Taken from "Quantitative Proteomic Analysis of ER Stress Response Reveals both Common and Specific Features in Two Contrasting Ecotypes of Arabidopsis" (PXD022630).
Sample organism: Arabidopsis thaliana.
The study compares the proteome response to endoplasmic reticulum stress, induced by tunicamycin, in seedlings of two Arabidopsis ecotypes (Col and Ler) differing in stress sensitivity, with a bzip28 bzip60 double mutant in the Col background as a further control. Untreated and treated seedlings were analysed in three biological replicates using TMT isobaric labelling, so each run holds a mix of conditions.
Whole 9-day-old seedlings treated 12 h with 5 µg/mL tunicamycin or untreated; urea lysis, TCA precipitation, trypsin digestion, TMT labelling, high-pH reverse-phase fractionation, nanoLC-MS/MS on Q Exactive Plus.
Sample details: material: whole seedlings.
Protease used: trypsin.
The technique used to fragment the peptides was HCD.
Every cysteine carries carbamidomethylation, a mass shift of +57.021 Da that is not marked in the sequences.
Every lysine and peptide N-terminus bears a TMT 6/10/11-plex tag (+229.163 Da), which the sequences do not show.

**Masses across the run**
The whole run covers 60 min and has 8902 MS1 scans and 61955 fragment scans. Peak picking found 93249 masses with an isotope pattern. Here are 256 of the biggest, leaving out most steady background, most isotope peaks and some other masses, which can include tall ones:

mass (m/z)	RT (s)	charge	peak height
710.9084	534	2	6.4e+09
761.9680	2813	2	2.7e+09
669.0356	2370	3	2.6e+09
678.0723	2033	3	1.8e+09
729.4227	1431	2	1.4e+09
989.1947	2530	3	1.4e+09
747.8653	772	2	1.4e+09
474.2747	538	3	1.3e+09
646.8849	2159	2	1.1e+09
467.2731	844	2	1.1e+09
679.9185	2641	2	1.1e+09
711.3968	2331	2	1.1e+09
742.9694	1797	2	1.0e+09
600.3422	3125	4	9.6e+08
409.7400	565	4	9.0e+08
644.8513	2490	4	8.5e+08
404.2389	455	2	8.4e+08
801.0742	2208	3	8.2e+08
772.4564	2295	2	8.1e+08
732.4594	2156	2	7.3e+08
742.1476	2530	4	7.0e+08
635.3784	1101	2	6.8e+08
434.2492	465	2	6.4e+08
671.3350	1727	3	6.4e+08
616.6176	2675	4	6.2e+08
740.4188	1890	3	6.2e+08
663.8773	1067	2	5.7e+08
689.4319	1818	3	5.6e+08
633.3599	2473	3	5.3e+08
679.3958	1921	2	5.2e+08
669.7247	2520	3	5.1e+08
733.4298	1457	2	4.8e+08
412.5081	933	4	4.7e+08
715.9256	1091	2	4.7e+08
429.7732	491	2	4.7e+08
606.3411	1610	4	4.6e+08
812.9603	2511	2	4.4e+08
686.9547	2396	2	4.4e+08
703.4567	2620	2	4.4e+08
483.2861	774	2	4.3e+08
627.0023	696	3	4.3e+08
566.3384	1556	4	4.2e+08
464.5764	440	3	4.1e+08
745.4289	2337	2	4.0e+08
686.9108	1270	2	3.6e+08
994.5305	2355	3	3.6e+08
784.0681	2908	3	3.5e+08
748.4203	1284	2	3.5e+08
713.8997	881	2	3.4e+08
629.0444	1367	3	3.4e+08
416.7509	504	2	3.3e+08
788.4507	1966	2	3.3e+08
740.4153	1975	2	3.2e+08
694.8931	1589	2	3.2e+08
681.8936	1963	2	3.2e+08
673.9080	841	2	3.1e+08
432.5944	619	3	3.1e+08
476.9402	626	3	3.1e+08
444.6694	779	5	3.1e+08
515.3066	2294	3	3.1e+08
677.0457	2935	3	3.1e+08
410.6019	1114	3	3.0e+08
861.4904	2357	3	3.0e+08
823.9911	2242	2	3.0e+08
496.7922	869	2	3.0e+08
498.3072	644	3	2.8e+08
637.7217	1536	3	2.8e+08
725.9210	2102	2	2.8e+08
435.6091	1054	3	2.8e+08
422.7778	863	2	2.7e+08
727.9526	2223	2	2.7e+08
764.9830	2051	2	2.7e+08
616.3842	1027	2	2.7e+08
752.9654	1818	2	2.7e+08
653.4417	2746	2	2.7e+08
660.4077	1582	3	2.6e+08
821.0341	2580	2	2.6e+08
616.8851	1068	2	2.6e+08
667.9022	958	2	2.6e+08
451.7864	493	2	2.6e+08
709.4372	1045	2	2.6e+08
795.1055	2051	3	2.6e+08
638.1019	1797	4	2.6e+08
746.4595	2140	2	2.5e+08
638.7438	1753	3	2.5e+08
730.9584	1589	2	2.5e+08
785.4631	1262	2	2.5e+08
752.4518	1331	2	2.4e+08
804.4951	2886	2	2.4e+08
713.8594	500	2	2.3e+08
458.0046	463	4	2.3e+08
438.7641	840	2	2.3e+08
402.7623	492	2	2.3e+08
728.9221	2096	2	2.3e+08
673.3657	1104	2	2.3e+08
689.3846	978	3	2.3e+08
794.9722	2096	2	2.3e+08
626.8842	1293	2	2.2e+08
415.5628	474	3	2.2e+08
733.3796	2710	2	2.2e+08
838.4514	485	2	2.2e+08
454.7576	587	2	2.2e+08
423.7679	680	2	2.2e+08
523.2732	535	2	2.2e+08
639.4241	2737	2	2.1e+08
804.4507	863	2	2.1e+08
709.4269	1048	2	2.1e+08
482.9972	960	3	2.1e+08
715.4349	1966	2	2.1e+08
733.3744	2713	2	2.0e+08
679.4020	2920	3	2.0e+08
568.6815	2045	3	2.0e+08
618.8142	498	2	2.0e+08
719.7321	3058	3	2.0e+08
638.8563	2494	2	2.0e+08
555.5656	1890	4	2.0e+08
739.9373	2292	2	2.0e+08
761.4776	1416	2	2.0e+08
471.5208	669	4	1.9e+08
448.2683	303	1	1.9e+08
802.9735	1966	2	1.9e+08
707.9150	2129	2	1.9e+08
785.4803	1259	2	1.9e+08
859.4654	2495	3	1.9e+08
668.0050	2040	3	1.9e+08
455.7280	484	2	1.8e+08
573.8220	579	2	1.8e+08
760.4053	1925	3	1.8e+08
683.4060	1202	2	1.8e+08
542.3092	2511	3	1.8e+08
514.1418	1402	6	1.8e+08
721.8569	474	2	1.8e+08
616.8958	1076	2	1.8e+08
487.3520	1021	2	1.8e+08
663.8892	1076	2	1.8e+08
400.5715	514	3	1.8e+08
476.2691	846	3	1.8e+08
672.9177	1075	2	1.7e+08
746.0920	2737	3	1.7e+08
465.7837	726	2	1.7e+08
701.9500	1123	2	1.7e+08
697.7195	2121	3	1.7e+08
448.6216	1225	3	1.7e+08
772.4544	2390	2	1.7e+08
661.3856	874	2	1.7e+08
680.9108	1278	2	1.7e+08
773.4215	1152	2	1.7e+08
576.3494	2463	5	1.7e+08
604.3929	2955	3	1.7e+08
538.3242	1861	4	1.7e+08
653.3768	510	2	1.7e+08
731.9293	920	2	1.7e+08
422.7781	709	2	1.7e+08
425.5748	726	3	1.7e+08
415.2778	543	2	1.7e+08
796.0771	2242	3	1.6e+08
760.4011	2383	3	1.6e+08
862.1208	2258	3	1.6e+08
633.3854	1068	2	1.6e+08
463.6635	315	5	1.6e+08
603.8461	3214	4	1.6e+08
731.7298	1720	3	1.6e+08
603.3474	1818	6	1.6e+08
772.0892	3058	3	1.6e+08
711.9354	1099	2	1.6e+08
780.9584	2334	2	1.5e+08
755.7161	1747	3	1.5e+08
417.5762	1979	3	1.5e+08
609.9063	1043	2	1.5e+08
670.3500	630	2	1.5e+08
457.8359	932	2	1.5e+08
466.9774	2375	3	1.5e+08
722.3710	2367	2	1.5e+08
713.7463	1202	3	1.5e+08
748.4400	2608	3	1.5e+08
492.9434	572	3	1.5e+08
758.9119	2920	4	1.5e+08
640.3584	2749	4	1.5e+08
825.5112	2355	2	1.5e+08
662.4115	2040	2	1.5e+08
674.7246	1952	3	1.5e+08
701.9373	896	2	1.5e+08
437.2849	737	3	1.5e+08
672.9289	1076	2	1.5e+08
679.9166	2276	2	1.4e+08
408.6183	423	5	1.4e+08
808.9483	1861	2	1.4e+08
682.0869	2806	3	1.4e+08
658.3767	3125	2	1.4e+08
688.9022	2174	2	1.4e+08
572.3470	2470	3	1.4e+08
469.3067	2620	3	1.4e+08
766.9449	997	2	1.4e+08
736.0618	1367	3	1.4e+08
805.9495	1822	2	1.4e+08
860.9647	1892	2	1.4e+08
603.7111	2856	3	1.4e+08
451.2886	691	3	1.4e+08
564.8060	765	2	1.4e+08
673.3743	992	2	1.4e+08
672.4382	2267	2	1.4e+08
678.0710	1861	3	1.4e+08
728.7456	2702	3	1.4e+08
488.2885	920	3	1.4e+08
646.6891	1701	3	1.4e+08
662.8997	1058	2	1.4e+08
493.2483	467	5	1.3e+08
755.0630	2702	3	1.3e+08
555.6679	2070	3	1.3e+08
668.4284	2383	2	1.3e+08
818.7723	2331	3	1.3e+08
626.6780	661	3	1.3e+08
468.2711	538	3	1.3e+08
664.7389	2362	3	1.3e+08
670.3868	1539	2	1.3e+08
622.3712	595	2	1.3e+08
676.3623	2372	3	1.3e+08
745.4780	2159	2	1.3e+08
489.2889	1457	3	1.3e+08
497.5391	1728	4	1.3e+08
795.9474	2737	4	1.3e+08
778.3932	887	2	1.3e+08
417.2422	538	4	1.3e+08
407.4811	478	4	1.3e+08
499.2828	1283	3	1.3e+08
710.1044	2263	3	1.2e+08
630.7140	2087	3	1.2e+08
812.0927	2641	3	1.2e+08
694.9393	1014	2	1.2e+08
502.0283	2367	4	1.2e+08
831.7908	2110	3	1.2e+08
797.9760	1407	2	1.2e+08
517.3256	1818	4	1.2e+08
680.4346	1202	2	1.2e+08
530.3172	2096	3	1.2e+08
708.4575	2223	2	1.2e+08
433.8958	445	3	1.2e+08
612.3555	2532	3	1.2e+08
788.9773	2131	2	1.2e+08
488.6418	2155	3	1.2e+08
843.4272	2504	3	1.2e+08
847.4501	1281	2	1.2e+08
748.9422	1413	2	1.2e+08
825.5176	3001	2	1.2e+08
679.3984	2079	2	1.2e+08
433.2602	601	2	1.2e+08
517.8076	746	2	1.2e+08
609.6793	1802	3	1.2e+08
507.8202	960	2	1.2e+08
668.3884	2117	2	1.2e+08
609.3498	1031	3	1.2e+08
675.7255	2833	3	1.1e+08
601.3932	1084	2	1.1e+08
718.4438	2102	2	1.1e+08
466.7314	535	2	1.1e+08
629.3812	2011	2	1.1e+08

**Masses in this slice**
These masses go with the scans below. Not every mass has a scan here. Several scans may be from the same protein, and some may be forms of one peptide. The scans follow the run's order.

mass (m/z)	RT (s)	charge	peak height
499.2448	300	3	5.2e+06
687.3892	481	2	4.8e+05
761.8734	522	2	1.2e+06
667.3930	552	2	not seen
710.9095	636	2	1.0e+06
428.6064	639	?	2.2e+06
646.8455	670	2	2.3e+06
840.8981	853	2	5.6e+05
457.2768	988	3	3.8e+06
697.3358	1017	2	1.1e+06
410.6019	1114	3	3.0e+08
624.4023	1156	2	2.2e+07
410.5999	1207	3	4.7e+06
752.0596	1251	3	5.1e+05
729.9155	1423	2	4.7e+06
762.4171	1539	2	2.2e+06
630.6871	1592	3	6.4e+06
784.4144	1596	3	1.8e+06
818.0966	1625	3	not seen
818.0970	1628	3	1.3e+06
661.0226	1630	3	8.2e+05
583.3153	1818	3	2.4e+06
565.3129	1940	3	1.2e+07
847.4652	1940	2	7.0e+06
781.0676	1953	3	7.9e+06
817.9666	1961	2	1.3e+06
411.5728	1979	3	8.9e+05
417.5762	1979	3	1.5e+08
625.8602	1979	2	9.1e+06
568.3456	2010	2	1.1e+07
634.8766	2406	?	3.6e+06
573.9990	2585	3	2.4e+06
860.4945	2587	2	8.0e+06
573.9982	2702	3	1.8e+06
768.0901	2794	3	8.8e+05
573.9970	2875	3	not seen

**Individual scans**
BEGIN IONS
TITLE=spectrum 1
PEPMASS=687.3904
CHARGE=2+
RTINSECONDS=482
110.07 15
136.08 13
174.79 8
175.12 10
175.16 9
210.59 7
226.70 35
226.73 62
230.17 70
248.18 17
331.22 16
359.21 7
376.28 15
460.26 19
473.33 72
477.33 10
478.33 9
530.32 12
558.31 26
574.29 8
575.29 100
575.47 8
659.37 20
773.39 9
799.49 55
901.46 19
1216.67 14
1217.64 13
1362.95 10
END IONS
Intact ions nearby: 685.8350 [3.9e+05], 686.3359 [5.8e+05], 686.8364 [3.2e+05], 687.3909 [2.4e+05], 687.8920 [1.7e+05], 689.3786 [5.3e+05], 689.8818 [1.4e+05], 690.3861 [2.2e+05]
Annotation: 230.17 -> whole tag, 331.22 -> b1, 376.28 -> y1, 460.26 -> b2, 473.33 -> y2, 575.29 -> b3, 773.39 -> b5, 799.49 -> y5, 901.46 -> b6
What it could be:
1. TEDPTQPK (0.90)

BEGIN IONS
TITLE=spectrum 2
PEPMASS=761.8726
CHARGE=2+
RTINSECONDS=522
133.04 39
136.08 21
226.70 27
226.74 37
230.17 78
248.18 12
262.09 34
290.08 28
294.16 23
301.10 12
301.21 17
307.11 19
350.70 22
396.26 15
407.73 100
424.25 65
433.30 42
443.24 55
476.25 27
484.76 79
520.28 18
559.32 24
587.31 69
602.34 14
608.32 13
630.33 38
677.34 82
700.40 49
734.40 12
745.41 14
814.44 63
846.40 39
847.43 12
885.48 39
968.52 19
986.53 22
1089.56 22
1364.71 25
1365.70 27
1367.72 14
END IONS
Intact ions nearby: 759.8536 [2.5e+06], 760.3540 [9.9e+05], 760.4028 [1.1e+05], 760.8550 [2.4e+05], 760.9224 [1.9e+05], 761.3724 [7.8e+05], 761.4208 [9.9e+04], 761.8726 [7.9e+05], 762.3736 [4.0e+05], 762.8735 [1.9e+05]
Annotation: 133.04 -> immonium C(cam), 136.08 -> immonium Y, 230.17 -> whole tag, 262.09 -> int TC, 290.08 -> y2-H2O, 396.26 -> a2, 424.25 -> b2, 443.24 -> b6^2+, 484.76 -> b7-H2O^2+, 520.28 -> b8-H2O^2+, 559.32 -> a3, 587.31 -> b3, 608.32 -> b10^2+, 700.40 -> b4, 814.44 -> b5, 885.48 -> b6, 968.52 -> b7-H2O, 986.53 -> b7
What it could be:
1. GHYLNATAGTCE (0.99)

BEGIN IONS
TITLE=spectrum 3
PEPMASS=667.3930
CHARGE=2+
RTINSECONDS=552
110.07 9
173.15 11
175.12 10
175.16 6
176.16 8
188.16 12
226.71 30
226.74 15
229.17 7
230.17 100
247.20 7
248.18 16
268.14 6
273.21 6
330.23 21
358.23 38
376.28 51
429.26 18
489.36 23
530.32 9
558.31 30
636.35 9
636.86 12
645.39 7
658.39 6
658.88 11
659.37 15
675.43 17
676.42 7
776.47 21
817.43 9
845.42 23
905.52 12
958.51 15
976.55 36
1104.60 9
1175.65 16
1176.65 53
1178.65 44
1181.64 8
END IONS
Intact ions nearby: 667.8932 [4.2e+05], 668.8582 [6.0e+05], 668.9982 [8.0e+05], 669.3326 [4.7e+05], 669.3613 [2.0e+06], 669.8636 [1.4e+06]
Annotation: 230.17 -> whole tag, 330.23 -> a1, 358.23 -> b1, 376.28 -> y1, 429.26 -> b2, 489.36 -> y2, 530.32 -> a3, 558.31 -> b3, 658.39 -> precursor-H2O^2+, 658.88 -> precursor-NH3^2+, 659.37 -> precursor-NH3^2+ isotope, 675.43 -> y4, 676.42 -> y4 isotope, 776.47 -> y5, 817.43 -> a6, 845.42 -> b6, 905.52 -> y6, 958.51 -> b7, 976.55 -> y7
What it could be:
1. QAETGEIK (0.90)

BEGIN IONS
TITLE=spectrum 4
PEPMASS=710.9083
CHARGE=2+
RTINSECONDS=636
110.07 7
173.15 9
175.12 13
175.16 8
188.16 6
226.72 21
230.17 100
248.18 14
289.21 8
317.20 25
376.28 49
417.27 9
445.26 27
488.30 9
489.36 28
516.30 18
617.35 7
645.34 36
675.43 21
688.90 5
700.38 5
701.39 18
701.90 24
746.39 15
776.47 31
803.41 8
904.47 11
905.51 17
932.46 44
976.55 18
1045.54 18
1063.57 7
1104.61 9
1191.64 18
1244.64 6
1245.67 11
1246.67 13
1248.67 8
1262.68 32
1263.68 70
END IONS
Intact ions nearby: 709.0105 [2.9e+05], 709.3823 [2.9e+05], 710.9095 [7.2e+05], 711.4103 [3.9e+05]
Relative to scan 3, the neutral mass is about 87.03 Da heavier. The peaks in common include that scan's y1, y2, y4, y5, y6 and y7. Moved by the same mass: that scan's b1 to 445.26 (b2 here), b2 to 516.30 (b3 here), b3 to 645.34 (b4 here), b6 to 932.46 (b7 here), b7 to 1045.54 (b8 here).
Annotation: 230.17 -> whole tag, 289.21 -> a1, 317.20 -> b1, 376.28 -> y1, 417.27 -> a2, 445.26 -> b2, 488.30 -> a3, 489.36 -> y2, 516.30 -> b3, 617.35 -> a4, 645.34 -> b4, 675.43 -> y4, 701.90 -> precursor-H2O^2+, 746.39 -> b5, 776.47 -> y5, 803.41 -> b6, 904.47 -> a7, 905.51 -> y6, 932.46 -> b7, 976.55 -> y7, 1045.54 -> b8, 1104.61 -> y8
What it could be:
1. SQAETGEIK (0.90)

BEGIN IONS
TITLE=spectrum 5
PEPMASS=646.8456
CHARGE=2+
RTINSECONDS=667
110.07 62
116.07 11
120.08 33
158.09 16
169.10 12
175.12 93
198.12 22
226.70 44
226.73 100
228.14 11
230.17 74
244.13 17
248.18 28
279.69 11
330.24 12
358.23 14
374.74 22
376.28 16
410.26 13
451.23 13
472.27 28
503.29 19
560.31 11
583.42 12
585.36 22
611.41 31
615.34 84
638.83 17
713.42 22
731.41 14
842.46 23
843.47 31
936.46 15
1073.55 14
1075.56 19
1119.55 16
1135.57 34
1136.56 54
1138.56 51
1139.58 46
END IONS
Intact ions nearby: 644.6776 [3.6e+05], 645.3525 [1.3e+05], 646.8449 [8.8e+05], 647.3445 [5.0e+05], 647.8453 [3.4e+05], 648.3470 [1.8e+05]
Annotation: 120.08 -> immonium F, 158.09 -> y1-NH3, 175.12 -> y1, 230.17 -> whole tag, 330.24 -> a1, 358.23 -> b1, 451.23 -> y3, 472.27 -> b2, 585.36 -> b3, 713.42 -> b4, 842.46 -> b5
What it could be:
1. QNIQEFER (0.90)

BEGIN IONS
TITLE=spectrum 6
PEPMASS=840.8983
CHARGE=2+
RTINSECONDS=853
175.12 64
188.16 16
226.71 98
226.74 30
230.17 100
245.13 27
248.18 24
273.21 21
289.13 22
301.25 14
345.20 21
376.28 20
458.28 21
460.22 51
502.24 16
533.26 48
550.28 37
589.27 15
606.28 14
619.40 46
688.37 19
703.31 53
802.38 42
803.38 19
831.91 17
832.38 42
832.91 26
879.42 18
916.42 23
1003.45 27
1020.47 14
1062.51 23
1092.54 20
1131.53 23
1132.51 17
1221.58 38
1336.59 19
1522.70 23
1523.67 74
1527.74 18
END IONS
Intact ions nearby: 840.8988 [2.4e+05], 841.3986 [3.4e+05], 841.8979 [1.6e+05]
Annotation: 175.12 -> y1, 230.17 -> whole tag, 245.13 -> int PF, 289.13 -> y2-NH3, 345.20 -> b1, 460.22 -> b2, 533.26 -> y4-NH3, 550.28 -> y4, 589.27 -> b3, 703.31 -> b4, 802.38 -> b5, 803.38 -> b5 isotope, 831.91 -> precursor-H2O^2+, 832.38 -> precursor-NH3^2+, 879.42 -> y7, 916.42 -> b6, 1003.45 -> b7, 1092.54 -> y9, 1131.53 -> b8, 1221.58 -> y10, 1336.59 -> y11
What it could be:
1. DDENVNSQPFMR (0.90)

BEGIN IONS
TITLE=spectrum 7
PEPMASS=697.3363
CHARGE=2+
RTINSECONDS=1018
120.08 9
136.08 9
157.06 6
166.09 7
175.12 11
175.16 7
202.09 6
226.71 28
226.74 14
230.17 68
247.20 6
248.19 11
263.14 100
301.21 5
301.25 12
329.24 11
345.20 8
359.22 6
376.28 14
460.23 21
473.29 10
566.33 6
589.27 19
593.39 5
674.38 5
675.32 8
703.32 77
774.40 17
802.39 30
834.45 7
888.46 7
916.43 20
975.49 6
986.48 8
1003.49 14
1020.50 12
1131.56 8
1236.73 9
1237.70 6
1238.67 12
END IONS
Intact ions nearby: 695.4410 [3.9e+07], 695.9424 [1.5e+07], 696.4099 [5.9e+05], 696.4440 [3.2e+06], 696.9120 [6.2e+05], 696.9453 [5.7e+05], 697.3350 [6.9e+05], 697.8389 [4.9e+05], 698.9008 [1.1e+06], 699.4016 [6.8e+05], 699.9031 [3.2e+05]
Compared with scan 6, the neutral mass is about 287.12 Da lighter. Shared peaks include that scan's b1, b2, b3, b4, b5 and b6.
Annotation: 120.08 -> immonium F, 166.09 -> y1, 202.09 -> int NS, 230.17 -> whole tag, 263.14 -> y2, 345.20 -> b1, 460.23 -> b2, 589.27 -> b3, 675.32 -> a4, 703.32 -> b4, 774.40 -> a5, 802.39 -> b5, 916.43 -> b6
What it could be:
1. DDENVNSQPF (0.99)

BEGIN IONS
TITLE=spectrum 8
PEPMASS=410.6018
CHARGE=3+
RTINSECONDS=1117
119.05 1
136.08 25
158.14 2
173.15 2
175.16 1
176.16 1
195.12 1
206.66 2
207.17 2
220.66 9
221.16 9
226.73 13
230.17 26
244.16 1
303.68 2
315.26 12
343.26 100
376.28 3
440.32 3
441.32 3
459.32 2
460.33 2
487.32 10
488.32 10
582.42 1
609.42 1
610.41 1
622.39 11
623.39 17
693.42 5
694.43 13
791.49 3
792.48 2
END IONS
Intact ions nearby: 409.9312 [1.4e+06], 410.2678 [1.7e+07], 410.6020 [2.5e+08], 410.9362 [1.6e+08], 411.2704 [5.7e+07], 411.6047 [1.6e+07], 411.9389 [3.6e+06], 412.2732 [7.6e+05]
Annotation: 136.08 -> immonium Y, 195.12 -> int PP, 230.17 -> whole tag, 315.26 -> a1, 343.26 -> b1, 376.28 -> y1, 440.32 -> b2, 459.32 -> y2, 622.39 -> y3, 693.42 -> y4
What it could be:
1. IPPAYT[Dehydrated]K (0.90)

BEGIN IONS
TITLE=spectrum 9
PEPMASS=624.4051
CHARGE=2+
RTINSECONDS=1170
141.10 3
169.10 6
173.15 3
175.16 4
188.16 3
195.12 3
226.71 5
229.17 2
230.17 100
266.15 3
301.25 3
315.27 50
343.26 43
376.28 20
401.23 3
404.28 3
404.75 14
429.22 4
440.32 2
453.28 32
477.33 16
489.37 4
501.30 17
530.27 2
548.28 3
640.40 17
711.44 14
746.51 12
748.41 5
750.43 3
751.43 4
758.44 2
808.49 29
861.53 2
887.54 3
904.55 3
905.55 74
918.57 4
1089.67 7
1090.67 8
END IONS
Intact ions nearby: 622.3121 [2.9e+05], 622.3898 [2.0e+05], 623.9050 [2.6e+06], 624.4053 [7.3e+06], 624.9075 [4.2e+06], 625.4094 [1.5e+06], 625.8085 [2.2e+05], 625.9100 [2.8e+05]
Against scan 8, this peptide measures about 18.01 Da heavier. Shared peaks include that scan's b1, b2 and y1. Moved by the same mass: that scan's y2 to 477.33, y3 to 640.40, y4 to 711.44.
Annotation: 141.10 -> int PA-CO, 169.10 -> int PA, 195.12 -> int PP, 230.17 -> whole tag, 266.15 -> int PPA, 315.27 -> a1, 343.26 -> b1, 376.28 -> y1, 404.75 -> y5^2+, 429.22 -> int PPAY, 440.32 -> b2, 453.28 -> y6^2+, 477.33 -> y2, 530.27 -> int PPAYT, 640.40 -> y3, 711.44 -> y4, 808.49 -> y5, 887.54 -> y6-H2O, 905.55 -> y6
What it could be:
1. IPPAYTK (0.99)

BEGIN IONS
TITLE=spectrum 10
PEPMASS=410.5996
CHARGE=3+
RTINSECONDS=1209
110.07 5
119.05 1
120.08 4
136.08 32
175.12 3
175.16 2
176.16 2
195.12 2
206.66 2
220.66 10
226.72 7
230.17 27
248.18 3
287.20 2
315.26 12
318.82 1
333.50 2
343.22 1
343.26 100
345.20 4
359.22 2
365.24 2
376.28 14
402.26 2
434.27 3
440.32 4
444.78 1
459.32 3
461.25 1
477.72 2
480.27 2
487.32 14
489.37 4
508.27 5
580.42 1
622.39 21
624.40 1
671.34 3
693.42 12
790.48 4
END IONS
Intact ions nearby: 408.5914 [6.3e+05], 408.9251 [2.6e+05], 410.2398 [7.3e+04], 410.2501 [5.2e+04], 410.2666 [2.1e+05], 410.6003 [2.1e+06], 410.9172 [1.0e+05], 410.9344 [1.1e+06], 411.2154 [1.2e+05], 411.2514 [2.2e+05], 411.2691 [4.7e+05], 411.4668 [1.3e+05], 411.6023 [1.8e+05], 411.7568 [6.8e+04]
The same precursor as scan 8, but 2 min later. Recurring here: scan 8's b1, b2, y1, y2, y3 and y4.
Annotation: 136.08 -> immonium Y, 195.12 -> int PP, 230.17 -> whole tag, 315.26 -> a1, 343.26 -> b1, 376.28 -> y1, 440.32 -> b2, 459.32 -> y2, 622.39 -> y3, 693.42 -> y4, 790.48 -> y5
What it could be:
1. IPPAYT[Dehydrated]K (0.90)

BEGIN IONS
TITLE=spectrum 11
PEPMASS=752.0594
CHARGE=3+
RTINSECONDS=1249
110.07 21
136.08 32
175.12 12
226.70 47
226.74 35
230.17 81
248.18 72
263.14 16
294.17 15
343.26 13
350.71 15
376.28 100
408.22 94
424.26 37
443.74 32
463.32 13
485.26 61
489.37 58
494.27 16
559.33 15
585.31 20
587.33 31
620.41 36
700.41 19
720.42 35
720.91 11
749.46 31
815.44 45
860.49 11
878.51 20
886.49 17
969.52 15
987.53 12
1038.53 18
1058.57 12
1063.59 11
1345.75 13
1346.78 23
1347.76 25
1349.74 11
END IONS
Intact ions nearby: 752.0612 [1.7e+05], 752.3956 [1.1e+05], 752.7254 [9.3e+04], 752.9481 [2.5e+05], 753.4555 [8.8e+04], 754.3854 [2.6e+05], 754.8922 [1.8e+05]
Annotation: 110.07 -> immonium H, 136.08 -> immonium Y, 230.17 -> whole tag, 294.17 -> b3^2+, 350.71 -> b4^2+, 376.28 -> y1, 408.22 -> b5^2+, 424.26 -> b2, 443.74 -> b6^2+, 485.26 -> b7-H2O^2+, 489.37 -> y2, 494.27 -> b7^2+, 559.33 -> a3, 587.33 -> b3, 620.41 -> y3, 700.41 -> b4, 749.46 -> y4, 815.44 -> b5, 860.49 -> y5-H2O, 878.51 -> y5, 886.49 -> b6, 969.52 -> b7-H2O, 987.53 -> b7, 1038.53 -> y6, 1058.57 -> b8
What it could be:
1. GHYLN[Deamidated]ATAGTCEEMIK (0.50)
2. GHYLN[Deamidated]ATAGTCEEMLK (0.50)

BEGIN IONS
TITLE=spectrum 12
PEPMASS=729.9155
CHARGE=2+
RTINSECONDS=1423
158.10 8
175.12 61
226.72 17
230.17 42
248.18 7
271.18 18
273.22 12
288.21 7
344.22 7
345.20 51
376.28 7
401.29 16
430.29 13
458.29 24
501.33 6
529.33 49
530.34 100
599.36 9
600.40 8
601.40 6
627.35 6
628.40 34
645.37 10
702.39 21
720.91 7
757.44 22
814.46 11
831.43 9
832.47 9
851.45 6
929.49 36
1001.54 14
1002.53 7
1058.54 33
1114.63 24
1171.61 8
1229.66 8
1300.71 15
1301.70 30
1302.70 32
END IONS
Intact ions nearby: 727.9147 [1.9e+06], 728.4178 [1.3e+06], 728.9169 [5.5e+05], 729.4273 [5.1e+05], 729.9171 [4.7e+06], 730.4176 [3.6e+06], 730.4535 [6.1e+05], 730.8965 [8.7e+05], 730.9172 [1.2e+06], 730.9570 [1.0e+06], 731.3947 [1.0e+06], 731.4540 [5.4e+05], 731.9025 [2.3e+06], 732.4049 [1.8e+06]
Annotation: 158.10 -> y1-NH3, 175.12 -> y1, 230.17 -> whole tag, 271.18 -> y2-NH3, 288.21 -> y2, 345.20 -> b1, 401.29 -> y3, 430.29 -> a2, 458.29 -> b2, 501.33 -> a3, 529.33 -> b3, 530.34 -> y4, 627.35 -> y5-NH3, 720.91 -> precursor-H2O^2+, 929.49 -> b7, 1001.54 -> y9, 1002.53 -> y9 isotope, 1058.54 -> b8, 1114.63 -> y10
What it could be:
1. DLATQGNEIIR (0.99)

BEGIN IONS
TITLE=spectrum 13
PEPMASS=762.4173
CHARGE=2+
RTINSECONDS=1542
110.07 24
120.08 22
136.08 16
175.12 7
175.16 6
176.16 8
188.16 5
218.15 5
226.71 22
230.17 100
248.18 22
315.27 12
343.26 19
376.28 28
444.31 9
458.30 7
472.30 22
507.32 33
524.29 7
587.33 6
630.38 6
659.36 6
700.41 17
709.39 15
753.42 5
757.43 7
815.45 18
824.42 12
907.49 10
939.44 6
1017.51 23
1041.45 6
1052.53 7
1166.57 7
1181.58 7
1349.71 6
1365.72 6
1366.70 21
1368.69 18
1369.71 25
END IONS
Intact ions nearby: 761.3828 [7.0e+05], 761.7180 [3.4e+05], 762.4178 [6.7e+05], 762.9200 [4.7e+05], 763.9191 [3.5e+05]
Annotation: 230.17 -> whole tag, 315.27 -> a1, 343.26 -> b1, 376.28 -> y1, 444.31 -> a2, 472.30 -> b2, 507.32 -> y2, 700.41 -> b4, 709.39 -> y4, 753.42 -> precursor-H2O^2+, 815.45 -> b5, 824.42 -> y5, 939.44 -> y6, 1017.51 -> b7, 1052.53 -> y7, 1181.58 -> y8
What it could be:
1. LELDDSDMK (0.99)

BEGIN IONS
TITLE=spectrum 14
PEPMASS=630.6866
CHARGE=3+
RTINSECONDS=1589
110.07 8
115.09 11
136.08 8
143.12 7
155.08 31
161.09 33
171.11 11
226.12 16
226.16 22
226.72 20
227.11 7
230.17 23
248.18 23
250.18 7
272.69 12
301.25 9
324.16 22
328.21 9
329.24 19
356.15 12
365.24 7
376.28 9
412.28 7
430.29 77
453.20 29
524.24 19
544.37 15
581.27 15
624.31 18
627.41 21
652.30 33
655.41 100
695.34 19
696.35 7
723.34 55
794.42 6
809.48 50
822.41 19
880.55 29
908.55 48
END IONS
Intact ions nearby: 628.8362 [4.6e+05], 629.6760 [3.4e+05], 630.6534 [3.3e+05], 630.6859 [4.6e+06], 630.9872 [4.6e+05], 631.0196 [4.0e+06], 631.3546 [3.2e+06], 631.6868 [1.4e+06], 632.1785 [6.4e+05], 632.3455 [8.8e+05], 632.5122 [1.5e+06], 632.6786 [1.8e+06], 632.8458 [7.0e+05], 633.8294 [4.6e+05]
Annotation: 161.09 -> y2, 230.17 -> whole tag, 301.25 -> a1, 324.16 -> int PPE, 329.24 -> b1, 356.15 -> int PEE, 412.28 -> b2-H2O, 430.29 -> b2, 453.20 -> int PPEE, 524.24 -> int PPEEA, 581.27 -> int PPEEAG, 627.41 -> a4, 655.41 -> b4, 809.48 -> b6, 880.55 -> a7, 908.55 -> b7
What it could be:
1. VTPQPGVPPEEAGAAVAA (0.90)

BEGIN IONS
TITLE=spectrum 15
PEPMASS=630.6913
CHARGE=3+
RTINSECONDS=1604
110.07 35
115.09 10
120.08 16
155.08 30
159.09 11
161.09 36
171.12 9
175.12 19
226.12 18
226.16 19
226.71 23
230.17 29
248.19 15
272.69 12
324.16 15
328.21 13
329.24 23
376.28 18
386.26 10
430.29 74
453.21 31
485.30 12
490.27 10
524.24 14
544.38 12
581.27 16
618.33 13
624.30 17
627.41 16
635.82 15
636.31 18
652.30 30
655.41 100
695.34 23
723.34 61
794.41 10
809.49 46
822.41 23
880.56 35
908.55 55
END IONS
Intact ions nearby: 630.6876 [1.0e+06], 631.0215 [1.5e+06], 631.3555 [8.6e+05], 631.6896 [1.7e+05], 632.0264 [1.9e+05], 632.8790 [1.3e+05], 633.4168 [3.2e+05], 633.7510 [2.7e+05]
Same precursor as scan 14 and at about the same time. The peaks in common include that scan's b1, b2, b4, b6, b7 and y2.
Annotation: 161.09 -> y2, 230.17 -> whole tag, 324.16 -> int PPE, 329.24 -> b1, 430.29 -> b2, 453.21 -> int PPEE, 524.24 -> int PPEEA, 581.27 -> int PPEEAG, 627.41 -> a4, 655.41 -> b4, 809.49 -> b6, 880.56 -> a7, 908.55 -> b7
What it could be:
1. VTPQPGVPPEEAGAAVAA (0.90)

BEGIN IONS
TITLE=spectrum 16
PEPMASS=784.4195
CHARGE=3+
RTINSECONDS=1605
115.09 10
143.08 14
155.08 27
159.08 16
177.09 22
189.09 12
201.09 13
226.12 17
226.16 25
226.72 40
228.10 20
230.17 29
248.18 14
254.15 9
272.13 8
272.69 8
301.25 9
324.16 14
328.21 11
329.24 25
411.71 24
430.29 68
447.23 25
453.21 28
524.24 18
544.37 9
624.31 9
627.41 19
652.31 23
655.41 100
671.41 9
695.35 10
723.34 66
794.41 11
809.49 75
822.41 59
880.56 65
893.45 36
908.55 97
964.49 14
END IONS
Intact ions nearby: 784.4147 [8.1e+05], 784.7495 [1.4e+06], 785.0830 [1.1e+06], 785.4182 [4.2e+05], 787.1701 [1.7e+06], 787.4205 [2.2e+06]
Against scan 15, this peptide measures about 461.18 Da heavier. Recurring here: scan 15's b1, b2, b4, b6 and b7.
Annotation: 159.08 -> y2-H2O, 177.09 -> y2, 230.17 -> whole tag, 254.15 -> int PGV, 272.13 -> int AAE, 301.25 -> a1, 324.16 -> int PPE, 329.24 -> b1, 430.29 -> b2, 453.21 -> int PPEE, 524.24 -> int PPEEA, 627.41 -> a4, 655.41 -> b4, 809.49 -> b6, 880.56 -> a7, 908.55 -> b7
What it could be:
1. VTPQPGVPPEEAGAAVAAESSTG (0.90)

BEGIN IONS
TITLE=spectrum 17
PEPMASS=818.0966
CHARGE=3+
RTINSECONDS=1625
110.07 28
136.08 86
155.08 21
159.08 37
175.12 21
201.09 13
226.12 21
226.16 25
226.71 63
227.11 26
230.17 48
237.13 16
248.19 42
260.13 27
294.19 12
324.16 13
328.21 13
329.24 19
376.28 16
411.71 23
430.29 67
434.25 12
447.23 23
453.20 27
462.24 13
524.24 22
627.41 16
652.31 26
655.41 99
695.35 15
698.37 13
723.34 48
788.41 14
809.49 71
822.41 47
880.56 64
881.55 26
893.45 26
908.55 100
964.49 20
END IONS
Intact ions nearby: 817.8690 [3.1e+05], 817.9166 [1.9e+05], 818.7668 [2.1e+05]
Compared with scan 16, this peptide measures about 101.03 Da heavier. Shared peaks include scan 16's b1, b2, b4, b6 and b7.
Annotation: 155.08 -> int PG, 159.08 -> y2-H2O, 201.09 -> int EA, 226.12 -> int PQ, 227.11 -> int PE, 230.17 -> whole tag, 260.13 -> y3-H2O, 294.19 -> int VPP, 324.16 -> int PPE, 329.24 -> b1, 430.29 -> b2, 453.20 -> int PPEE, 524.24 -> int PPEEA, 627.41 -> a4, 655.41 -> b4, 723.34 -> y8, 809.49 -> b6, 822.41 -> y9, 880.56 -> a7, 881.55 -> a7 isotope, 893.45 -> y10, 908.55 -> b7, 964.49 -> y11
What it could be:
1. VTPQPGVPPEEAGAAVAAESSTGT (0.90)

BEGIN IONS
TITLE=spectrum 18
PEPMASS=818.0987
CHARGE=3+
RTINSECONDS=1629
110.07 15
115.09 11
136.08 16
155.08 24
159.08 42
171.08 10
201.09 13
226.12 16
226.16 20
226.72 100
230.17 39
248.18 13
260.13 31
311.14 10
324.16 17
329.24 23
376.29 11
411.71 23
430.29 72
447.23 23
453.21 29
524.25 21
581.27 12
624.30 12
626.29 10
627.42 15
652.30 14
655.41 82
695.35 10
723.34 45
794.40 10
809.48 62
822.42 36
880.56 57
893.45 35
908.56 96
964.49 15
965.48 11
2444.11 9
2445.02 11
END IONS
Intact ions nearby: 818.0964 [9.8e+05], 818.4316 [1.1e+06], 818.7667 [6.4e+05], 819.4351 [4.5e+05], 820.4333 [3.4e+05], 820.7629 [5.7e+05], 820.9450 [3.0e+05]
The same precursor as scan 17 and at about the same time. Recurring here: scan 17's b2, b4, b6, b7, y8, y9, y10 and y11.
Annotation: 155.08 -> int PG, 159.08 -> y2-H2O, 201.09 -> int EA, 226.12 -> int PQ, 230.17 -> whole tag, 260.13 -> y3-H2O, 324.16 -> int PPE, 329.24 -> b1, 430.29 -> b2, 453.21 -> int PPEE, 524.25 -> int PPEEA, 581.27 -> y6, 627.42 -> a4, 652.30 -> y7, 655.41 -> b4, 723.34 -> y8, 809.48 -> b6, 822.42 -> y9, 880.56 -> a7, 893.45 -> y10, 908.56 -> b7, 964.49 -> y11
What it could be:
1. VTPQPGVPPEEAGAAVAAESSTGT (0.90)

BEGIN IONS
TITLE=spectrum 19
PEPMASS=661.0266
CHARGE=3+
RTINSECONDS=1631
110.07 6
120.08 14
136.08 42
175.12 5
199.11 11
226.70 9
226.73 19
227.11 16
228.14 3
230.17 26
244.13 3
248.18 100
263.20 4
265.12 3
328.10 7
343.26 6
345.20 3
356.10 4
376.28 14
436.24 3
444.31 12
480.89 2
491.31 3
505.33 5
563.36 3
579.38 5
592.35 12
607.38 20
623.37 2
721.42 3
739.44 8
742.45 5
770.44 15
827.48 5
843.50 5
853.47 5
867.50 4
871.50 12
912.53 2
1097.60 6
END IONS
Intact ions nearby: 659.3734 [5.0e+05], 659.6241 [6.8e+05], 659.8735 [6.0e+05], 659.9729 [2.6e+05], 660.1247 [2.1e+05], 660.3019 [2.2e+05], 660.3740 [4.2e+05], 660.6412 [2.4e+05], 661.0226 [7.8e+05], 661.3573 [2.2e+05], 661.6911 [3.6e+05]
Annotation: 136.08 -> immonium Y, 230.17 -> whole tag, 343.26 -> b1, 444.31 -> b2, 491.31 -> y2, 579.38 -> a3, 592.35 -> y3, 607.38 -> b3, 742.45 -> a4, 770.44 -> b4, 843.50 -> a5, 853.47 -> b5-H2O, 871.50 -> b5, 1097.60 -> b7
What it could be:
1. LTYYTPEYETKD (0.99)

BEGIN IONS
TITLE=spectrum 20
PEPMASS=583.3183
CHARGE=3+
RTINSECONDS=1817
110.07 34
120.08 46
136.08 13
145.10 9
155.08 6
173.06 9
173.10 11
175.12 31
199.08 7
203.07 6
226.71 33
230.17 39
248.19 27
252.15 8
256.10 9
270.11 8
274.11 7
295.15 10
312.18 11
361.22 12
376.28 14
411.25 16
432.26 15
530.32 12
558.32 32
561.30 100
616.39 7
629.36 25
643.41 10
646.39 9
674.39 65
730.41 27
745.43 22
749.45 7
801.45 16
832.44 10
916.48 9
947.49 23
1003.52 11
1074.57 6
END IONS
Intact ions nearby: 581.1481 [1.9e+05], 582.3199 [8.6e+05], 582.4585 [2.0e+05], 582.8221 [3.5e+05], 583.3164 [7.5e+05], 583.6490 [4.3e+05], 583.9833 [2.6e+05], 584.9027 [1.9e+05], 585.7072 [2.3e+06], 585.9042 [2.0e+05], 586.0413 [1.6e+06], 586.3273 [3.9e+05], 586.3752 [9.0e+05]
Annotation: 110.07 -> immonium H, 120.08 -> immonium F, 145.10 -> int AT-CO, 155.08 -> int AT-H2O, 173.10 -> int AT, 175.12 -> y1, 203.07 -> int SD, 230.17 -> whole tag, 256.10 -> int ASD-H2O, 274.11 -> int ASD, 295.15 -> y2-NH3, 312.18 -> y2, 361.22 -> b1, 411.25 -> y3, 432.26 -> b2, 558.32 -> y4, 561.30 -> b3, 629.36 -> y5, 646.39 -> a4, 674.39 -> b4, 730.41 -> y6, 745.43 -> b5, 801.45 -> y7, 916.48 -> y8, 947.49 -> b7, 1003.52 -> y9
What it could be:
1. MAEIASDATAFVHR (0.99)

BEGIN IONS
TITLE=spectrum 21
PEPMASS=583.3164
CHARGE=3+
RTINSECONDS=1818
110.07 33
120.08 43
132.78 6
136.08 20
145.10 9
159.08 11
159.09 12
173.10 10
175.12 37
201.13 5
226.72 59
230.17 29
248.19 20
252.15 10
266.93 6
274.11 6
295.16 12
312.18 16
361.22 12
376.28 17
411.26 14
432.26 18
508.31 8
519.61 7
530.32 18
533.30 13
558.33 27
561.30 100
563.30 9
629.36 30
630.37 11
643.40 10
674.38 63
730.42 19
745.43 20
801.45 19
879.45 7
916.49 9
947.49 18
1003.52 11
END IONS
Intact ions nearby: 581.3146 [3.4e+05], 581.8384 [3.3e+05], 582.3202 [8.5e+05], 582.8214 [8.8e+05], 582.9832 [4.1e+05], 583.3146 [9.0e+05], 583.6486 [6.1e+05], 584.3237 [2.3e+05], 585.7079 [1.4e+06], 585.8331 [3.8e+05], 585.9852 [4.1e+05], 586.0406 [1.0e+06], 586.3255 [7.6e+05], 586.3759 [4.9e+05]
Same precursor as scan 20 and at about the same time. The peaks in common include that scan's y2, y3, y4, y5, y6, y7, y8 and y9.
Annotation: 110.07 -> immonium H, 120.08 -> immonium F, 145.10 -> int AT-CO, 159.08 -> int AS, 173.10 -> int AT, 175.12 -> y1, 230.17 -> whole tag, 295.16 -> y2-NH3, 312.18 -> y2, 361.22 -> b1, 411.26 -> y3, 432.26 -> b2, 533.30 -> a3, 558.33 -> y4, 561.30 -> b3, 629.36 -> y5, 674.38 -> b4, 730.42 -> y6, 745.43 -> b5, 801.45 -> y7, 916.49 -> y8, 947.49 -> b7, 1003.52 -> y9
What it could be:
1. MAEIASDATAFVHR (0.99)

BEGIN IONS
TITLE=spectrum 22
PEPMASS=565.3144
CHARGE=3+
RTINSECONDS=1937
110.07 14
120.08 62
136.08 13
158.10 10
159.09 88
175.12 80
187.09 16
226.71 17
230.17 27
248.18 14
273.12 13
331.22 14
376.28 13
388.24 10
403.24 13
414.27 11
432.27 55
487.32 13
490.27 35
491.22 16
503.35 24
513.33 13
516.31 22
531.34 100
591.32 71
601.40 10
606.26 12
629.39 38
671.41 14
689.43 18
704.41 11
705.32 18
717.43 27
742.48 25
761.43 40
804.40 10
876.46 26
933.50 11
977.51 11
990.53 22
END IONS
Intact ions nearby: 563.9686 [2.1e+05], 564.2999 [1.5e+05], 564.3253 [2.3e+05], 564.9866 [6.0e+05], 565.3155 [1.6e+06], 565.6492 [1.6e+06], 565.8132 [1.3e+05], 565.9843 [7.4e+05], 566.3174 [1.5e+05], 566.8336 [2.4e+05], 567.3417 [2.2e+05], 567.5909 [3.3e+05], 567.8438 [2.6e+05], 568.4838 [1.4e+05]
Annotation: 158.10 -> y1-NH3, 159.09 -> immonium W, 175.12 -> y1, 230.17 -> whole tag, 273.12 -> y2-NH3, 331.22 -> b1, 403.24 -> y3, 414.27 -> b2-H2O, 432.27 -> b2, 490.27 -> y4, 503.35 -> a3, 513.33 -> b3-H2O, 531.34 -> b3, 591.32 -> y5, 689.43 -> a4, 704.41 -> y6, 717.43 -> b4, 761.43 -> y7, 876.46 -> y8, 933.50 -> b6, 977.51 -> y9, 990.53 -> b7
What it could be:
1. TTVWTDGLTSLDR (0.99)

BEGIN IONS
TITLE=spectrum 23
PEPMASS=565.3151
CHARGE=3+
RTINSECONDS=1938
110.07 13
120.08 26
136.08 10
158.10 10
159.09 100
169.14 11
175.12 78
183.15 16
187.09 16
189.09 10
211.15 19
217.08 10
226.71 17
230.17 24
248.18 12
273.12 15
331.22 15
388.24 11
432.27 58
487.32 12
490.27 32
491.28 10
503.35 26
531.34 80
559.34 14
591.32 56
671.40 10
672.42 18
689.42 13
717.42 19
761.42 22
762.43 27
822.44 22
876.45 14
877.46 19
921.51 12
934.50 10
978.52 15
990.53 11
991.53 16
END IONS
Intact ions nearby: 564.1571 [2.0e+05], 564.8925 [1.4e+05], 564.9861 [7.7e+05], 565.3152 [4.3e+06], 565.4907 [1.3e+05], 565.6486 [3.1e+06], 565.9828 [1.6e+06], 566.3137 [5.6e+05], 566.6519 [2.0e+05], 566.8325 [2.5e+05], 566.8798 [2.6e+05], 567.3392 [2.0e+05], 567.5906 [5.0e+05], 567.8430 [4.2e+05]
The same precursor as scan 22 and at about the same time. Recurring here: that scan's b3, b4, b7, y1, y4, y5, y7 and y8.
Annotation: 158.10 -> y1-NH3, 159.09 -> immonium W, 175.12 -> y1, 189.09 -> int TS, 217.08 -> int TD, 230.17 -> whole tag, 273.12 -> y2-NH3, 331.22 -> b1, 432.27 -> b2, 490.27 -> y4, 491.28 -> y4 isotope, 503.35 -> a3, 531.34 -> b3, 591.32 -> y5, 689.42 -> a4, 717.42 -> b4, 761.42 -> y7, 876.45 -> y8, 990.53 -> b7
What it could be:
1. TTVWTDGLTSLDR (0.99)

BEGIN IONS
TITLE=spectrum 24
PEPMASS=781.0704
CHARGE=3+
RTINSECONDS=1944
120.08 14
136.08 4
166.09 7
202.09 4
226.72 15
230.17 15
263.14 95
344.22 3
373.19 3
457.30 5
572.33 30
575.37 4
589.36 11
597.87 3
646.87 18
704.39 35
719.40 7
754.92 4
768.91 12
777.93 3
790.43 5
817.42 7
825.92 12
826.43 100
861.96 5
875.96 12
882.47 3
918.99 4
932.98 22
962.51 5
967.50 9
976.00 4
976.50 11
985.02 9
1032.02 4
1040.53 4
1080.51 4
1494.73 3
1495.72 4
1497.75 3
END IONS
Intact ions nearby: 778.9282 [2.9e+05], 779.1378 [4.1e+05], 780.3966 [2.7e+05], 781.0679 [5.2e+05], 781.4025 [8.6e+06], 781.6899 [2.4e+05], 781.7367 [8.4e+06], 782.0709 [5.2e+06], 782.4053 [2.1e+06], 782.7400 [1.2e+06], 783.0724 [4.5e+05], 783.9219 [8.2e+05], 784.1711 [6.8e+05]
Annotation: 120.08 -> immonium F, 166.09 -> y1, 202.09 -> int NS, 230.17 -> whole tag, 263.14 -> y2, 344.22 -> b2, 373.19 -> y3-H2O, 457.30 -> b3, 572.33 -> b4, 589.36 -> b7^2+, 646.87 -> b8^2+, 704.39 -> b9^2+, 719.40 -> b5, 768.91 -> b10^2+, 817.42 -> b11-NH3^2+, 967.50 -> b14-NH3^2+, 976.00 -> b14^2+
What it could be:
1. GGLDFTKDDENVNSQPF (0.99)

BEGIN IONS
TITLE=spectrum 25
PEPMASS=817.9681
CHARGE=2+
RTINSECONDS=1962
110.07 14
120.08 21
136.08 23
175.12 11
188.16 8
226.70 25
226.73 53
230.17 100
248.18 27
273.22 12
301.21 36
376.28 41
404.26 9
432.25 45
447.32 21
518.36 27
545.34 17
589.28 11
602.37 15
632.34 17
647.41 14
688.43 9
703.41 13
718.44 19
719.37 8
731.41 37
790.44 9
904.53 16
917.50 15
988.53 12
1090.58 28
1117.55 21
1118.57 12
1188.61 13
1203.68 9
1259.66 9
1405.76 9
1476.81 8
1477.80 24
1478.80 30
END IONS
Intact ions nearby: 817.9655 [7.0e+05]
Annotation: 230.17 -> whole tag, 273.22 -> a1, 301.21 -> b1, 376.28 -> y1, 404.26 -> a2, 432.25 -> b2, 447.32 -> y2, 518.36 -> y3, 545.34 -> b3, 602.37 -> b4, 647.41 -> y4, 703.41 -> a5, 718.44 -> y5, 731.41 -> b5, 904.53 -> y6, 917.50 -> b6, 988.53 -> b7, 1090.58 -> y8, 1117.55 -> b8, 1118.57 -> b8 isotope, 1188.61 -> b9, 1203.68 -> y9, 1259.66 -> b10
What it could be:
1. AMLGEWAEAAK (0.99)

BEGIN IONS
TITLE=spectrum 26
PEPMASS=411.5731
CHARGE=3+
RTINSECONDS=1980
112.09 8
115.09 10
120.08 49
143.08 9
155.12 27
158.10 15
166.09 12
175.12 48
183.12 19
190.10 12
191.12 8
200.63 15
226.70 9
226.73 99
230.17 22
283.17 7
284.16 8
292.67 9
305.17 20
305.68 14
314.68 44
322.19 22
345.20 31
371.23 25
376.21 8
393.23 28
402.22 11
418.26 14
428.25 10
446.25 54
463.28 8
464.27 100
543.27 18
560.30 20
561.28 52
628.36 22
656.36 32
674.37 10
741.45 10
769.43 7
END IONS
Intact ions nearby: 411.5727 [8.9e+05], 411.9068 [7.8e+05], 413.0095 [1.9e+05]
Annotation: none made
What it could be: no peptide assigned

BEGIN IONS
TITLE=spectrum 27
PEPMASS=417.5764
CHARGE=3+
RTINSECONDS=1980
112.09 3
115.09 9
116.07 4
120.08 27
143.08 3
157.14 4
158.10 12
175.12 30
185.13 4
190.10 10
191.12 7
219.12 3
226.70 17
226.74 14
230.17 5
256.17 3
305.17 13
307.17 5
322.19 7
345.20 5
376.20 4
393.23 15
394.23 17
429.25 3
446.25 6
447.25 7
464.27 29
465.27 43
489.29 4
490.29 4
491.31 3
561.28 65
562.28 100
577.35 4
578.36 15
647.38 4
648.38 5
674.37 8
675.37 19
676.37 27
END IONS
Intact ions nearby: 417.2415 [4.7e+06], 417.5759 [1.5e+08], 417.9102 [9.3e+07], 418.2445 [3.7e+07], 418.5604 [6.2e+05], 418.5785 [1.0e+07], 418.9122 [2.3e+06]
Annotation: 112.09 -> immonium R-NH3, 115.09 -> int AA-CO, 120.08 -> immonium F, 143.08 -> int AA, 157.14 -> int LA-CO, 158.10 -> y1-NH3, 175.12 -> y1, 185.13 -> int LA, 191.12 -> int AF-CO, 219.12 -> int AF, 230.17 -> whole tag, 256.17 -> int LAA, 305.17 -> y2-NH3, 322.19 -> y2, 345.20 -> b1, 376.20 -> y3-NH3, 393.23 -> y3, 394.23 -> y7-H2O^2+, 446.25 -> b2, 464.27 -> y4, 561.28 -> b3, 577.35 -> y5, 674.37 -> b4
What it could be:
1. DTDILAAFR (0.99)

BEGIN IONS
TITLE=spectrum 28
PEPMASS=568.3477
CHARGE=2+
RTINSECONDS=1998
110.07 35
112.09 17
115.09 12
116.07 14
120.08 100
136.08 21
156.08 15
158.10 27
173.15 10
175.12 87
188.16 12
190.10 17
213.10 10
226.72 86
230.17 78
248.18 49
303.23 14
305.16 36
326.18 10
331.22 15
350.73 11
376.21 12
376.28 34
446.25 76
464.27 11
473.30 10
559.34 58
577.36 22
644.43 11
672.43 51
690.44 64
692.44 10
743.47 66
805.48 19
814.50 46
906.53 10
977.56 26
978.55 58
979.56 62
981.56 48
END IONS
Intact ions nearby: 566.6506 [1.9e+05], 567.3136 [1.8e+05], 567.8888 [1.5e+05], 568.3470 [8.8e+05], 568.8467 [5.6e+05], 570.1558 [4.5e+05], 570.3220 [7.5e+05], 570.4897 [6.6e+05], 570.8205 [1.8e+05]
Compared with scan 27, the neutral mass is about 115.03 Da lighter. Shared peaks include scan 27's y1, y4 and y5. Moved by the same mass: that scan's b2 to 331.22 (b1 here), b3 to 446.25 (b2 here), b4 to 559.34 (b3 here).
Annotation: 112.09 -> immonium R-NH3, 120.08 -> immonium F, 158.10 -> y1-NH3, 175.12 -> y1, 230.17 -> whole tag, 303.23 -> a1, 305.16 -> y2-NH3, 331.22 -> b1, 376.21 -> y3-NH3, 446.25 -> b2, 464.27 -> y4, 559.34 -> b3, 577.36 -> y5, 644.43 -> a4, 672.43 -> b4, 690.44 -> y6, 743.47 -> b5, 805.48 -> y7, 814.50 -> b6
What it could be:
1. TDILAAFR (0.99)

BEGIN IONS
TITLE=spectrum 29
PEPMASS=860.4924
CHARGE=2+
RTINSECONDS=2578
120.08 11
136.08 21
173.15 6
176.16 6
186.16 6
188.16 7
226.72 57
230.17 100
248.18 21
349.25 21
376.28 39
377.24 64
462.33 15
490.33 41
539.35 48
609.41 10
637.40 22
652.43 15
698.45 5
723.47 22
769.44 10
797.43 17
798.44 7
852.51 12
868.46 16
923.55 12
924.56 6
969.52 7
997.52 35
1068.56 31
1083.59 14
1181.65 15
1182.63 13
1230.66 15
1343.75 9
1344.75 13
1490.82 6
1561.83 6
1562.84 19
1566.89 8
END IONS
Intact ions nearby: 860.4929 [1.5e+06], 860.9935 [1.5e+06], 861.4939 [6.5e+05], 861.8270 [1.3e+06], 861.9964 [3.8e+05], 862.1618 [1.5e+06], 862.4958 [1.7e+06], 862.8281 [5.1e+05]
Annotation: 120.08 -> immonium F, 136.08 -> immonium Y, 230.17 -> whole tag, 349.25 -> a1, 376.28 -> y1, 377.24 -> b1, 462.33 -> a2, 490.33 -> b2, 539.35 -> y2, 609.41 -> a3, 637.40 -> b3, 652.43 -> y3, 723.47 -> y4, 769.44 -> a4, 797.43 -> b4, 798.44 -> b4 isotope, 852.51 -> y5, 868.46 -> b5, 923.55 -> y6, 924.56 -> y6 isotope, 969.52 -> a6, 997.52 -> b6, 1068.56 -> b7, 1083.59 -> y7, 1181.65 -> b8, 1182.63 -> b8 isotope, 1230.66 -> y8, 1343.75 -> y9, 1344.75 -> y9 isotope
What it could be:
1. FLFCAEAIYK (0.99)

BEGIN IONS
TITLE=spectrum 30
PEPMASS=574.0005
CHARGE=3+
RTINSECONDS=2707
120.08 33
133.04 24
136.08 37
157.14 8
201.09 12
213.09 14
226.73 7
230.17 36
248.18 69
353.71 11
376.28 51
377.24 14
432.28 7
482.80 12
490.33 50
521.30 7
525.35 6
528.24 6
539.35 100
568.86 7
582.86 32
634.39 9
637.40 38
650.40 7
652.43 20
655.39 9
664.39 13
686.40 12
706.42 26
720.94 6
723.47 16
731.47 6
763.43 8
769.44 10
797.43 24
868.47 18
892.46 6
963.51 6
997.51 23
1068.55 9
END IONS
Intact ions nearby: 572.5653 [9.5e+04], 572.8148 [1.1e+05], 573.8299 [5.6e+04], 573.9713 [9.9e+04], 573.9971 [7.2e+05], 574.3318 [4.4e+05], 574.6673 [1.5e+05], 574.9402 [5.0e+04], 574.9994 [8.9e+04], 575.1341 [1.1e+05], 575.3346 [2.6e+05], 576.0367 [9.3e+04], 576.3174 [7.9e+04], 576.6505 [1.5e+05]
The same neutral mass as scan 29, in a different charge state, but 2 min later. Recurring here: scan 29's b4, b5, b6, b7, y1, y2, y3 and y4.
Annotation: 120.08 -> immonium F, 133.04 -> immonium C(cam), 136.08 -> immonium Y, 201.09 -> int AE, 230.17 -> whole tag, 376.28 -> y1, 490.33 -> b2, 539.35 -> y2, 637.40 -> b3, 652.43 -> y3, 723.47 -> y4, 769.44 -> a4, 797.43 -> b4, 868.47 -> b5, 997.51 -> b6, 1068.55 -> b7
What it could be:
1. FLFCAEAIYK (0.99)

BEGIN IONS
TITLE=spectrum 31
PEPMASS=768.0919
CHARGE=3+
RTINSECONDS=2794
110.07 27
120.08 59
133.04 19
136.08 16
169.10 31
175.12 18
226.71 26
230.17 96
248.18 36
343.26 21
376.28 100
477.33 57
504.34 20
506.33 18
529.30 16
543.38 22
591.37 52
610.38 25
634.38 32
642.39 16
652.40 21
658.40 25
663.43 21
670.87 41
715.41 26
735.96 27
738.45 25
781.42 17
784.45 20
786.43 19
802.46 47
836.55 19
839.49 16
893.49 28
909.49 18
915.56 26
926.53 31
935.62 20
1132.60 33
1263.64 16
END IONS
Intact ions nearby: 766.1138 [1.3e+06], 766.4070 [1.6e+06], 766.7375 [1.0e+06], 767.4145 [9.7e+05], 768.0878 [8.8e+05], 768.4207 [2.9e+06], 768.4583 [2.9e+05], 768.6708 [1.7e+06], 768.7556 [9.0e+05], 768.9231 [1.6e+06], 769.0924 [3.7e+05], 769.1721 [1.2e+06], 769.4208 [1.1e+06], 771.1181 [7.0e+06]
Annotation: 120.08 -> immonium F, 133.04 -> immonium C(cam), 230.17 -> whole tag, 376.28 -> y1, 504.34 -> y2, 543.38 -> b3, 591.37 -> y3, 658.40 -> b4, 738.45 -> y4, 784.45 -> b6-H2O, 802.46 -> b6, 839.49 -> y5, 915.56 -> b7, 926.53 -> y6, 1132.60 -> b9, 1263.64 -> b10
What it could be:
1. TVLN[Deamidated]GSICGMLSTFSQK (0.99)

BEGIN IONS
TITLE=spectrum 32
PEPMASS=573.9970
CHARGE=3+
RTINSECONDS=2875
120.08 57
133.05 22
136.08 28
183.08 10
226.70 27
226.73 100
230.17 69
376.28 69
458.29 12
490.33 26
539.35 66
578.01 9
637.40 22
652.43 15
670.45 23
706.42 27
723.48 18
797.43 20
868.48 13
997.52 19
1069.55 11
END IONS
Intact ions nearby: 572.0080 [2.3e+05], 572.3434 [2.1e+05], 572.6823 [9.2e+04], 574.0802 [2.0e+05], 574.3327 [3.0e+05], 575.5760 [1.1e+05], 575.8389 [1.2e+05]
Same neutral mass as scan 29, in a different charge state, but 5 min later. The peaks in common include scan 29's b3, b4, b5, b6, y1, y2, y3 and y4.
Annotation: 120.08 -> immonium F, 133.05 -> immonium C(cam), 136.08 -> immonium Y, 230.17 -> whole tag, 376.28 -> y1, 490.33 -> b2, 539.35 -> y2, 637.40 -> b3, 652.43 -> y3, 723.48 -> y4, 797.43 -> b4, 868.48 -> b5, 997.52 -> b6
What it could be:
1. FLFCAEAIYK (0.99)

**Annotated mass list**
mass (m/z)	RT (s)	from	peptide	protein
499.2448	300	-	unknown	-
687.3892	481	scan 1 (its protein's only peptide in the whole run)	TEDPTQPK	FH7 (rests on one peptide)
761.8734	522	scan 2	GHYLNATAGTCE	rbcL (or a close relative)
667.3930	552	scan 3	QAETGEIK	rbcL
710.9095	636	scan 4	SQAETGEIK	rbcL
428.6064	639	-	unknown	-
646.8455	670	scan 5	QNIQEFER	GAUT7
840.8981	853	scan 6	DDENVNSQPFMR	rbcL (or a close relative)
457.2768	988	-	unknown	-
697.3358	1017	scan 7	DDENVNSQPF	rbcL (or a close relative)
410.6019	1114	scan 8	IPPAYT[Dehydrated]K	rbcL
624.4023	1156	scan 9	IPPAYTK	rbcL
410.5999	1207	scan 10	IPPAYT[Dehydrated]K	rbcL
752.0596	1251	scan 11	GHYLN[Deamidated]ATAGTCEEMIK (I or L uncertain)	rbcL (or a close relative)
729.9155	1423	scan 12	DLATQGNEIIR	a variant or close relative of rbcL
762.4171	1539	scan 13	LELDDSDMK	GAUT7
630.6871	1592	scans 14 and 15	VTPQPGVPPEEAGAAVAA	rbcL
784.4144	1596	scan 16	VTPQPGVPPEEAGAAVAAESSTG	rbcL
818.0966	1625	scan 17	VTPQPGVPPEEAGAAVAAESSTGT	rbcL
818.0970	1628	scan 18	VTPQPGVPPEEAGAAVAAESSTGT	rbcL
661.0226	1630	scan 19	LTYYTPEYETKD	rbcL
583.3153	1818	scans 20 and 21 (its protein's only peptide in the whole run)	MAEIASDATAFVHR	At2g34810 (rests on one peptide)
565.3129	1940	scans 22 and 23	TTVWTDGLTSLDR	rbcL
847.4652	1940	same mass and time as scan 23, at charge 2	TTVWTDGLTSLDR	rbcL
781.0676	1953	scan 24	GGLDFTKDDENVNSQPF	rbcL
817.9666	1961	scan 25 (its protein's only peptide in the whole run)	AMLGEWAEAAK	At4g22670 (rests on one peptide)
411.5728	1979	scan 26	unknown	-
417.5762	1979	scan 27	DTDILAAFR	rbcL
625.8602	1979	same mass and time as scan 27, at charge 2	DTDILAAFR	rbcL
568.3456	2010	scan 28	TDILAAFR	rbcL
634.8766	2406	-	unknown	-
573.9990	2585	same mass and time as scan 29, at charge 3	FLFCAEAIYK	rbcL
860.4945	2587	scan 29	FLFCAEAIYK	rbcL
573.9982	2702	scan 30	FLFCAEAIYK	rbcL
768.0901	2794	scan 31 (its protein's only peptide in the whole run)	TVLN[Deamidated]GSICGMLSTFSQK	HOZ (rests on one peptide)
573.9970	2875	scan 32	FLFCAEAIYK	rbcL

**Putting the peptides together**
- Scans 2, 3, 4, 6, 7, 8, 9, 10, 11, 12, 14, 15, 16, 17, 18, 19, 22, 23, 24, 27, 28, 29, 30 and 32: 17 peptides of Ribulose bisphosphate carboxylase large chain (rbcL, O03042) or of its close relatives.
- Scans 5 and 13: 2 peptides of Probable galacturonosyltransferase 7 (GAUT7, Q9ZVI7). These scans cover residues 212-219 and 391-399 of its 619 residues.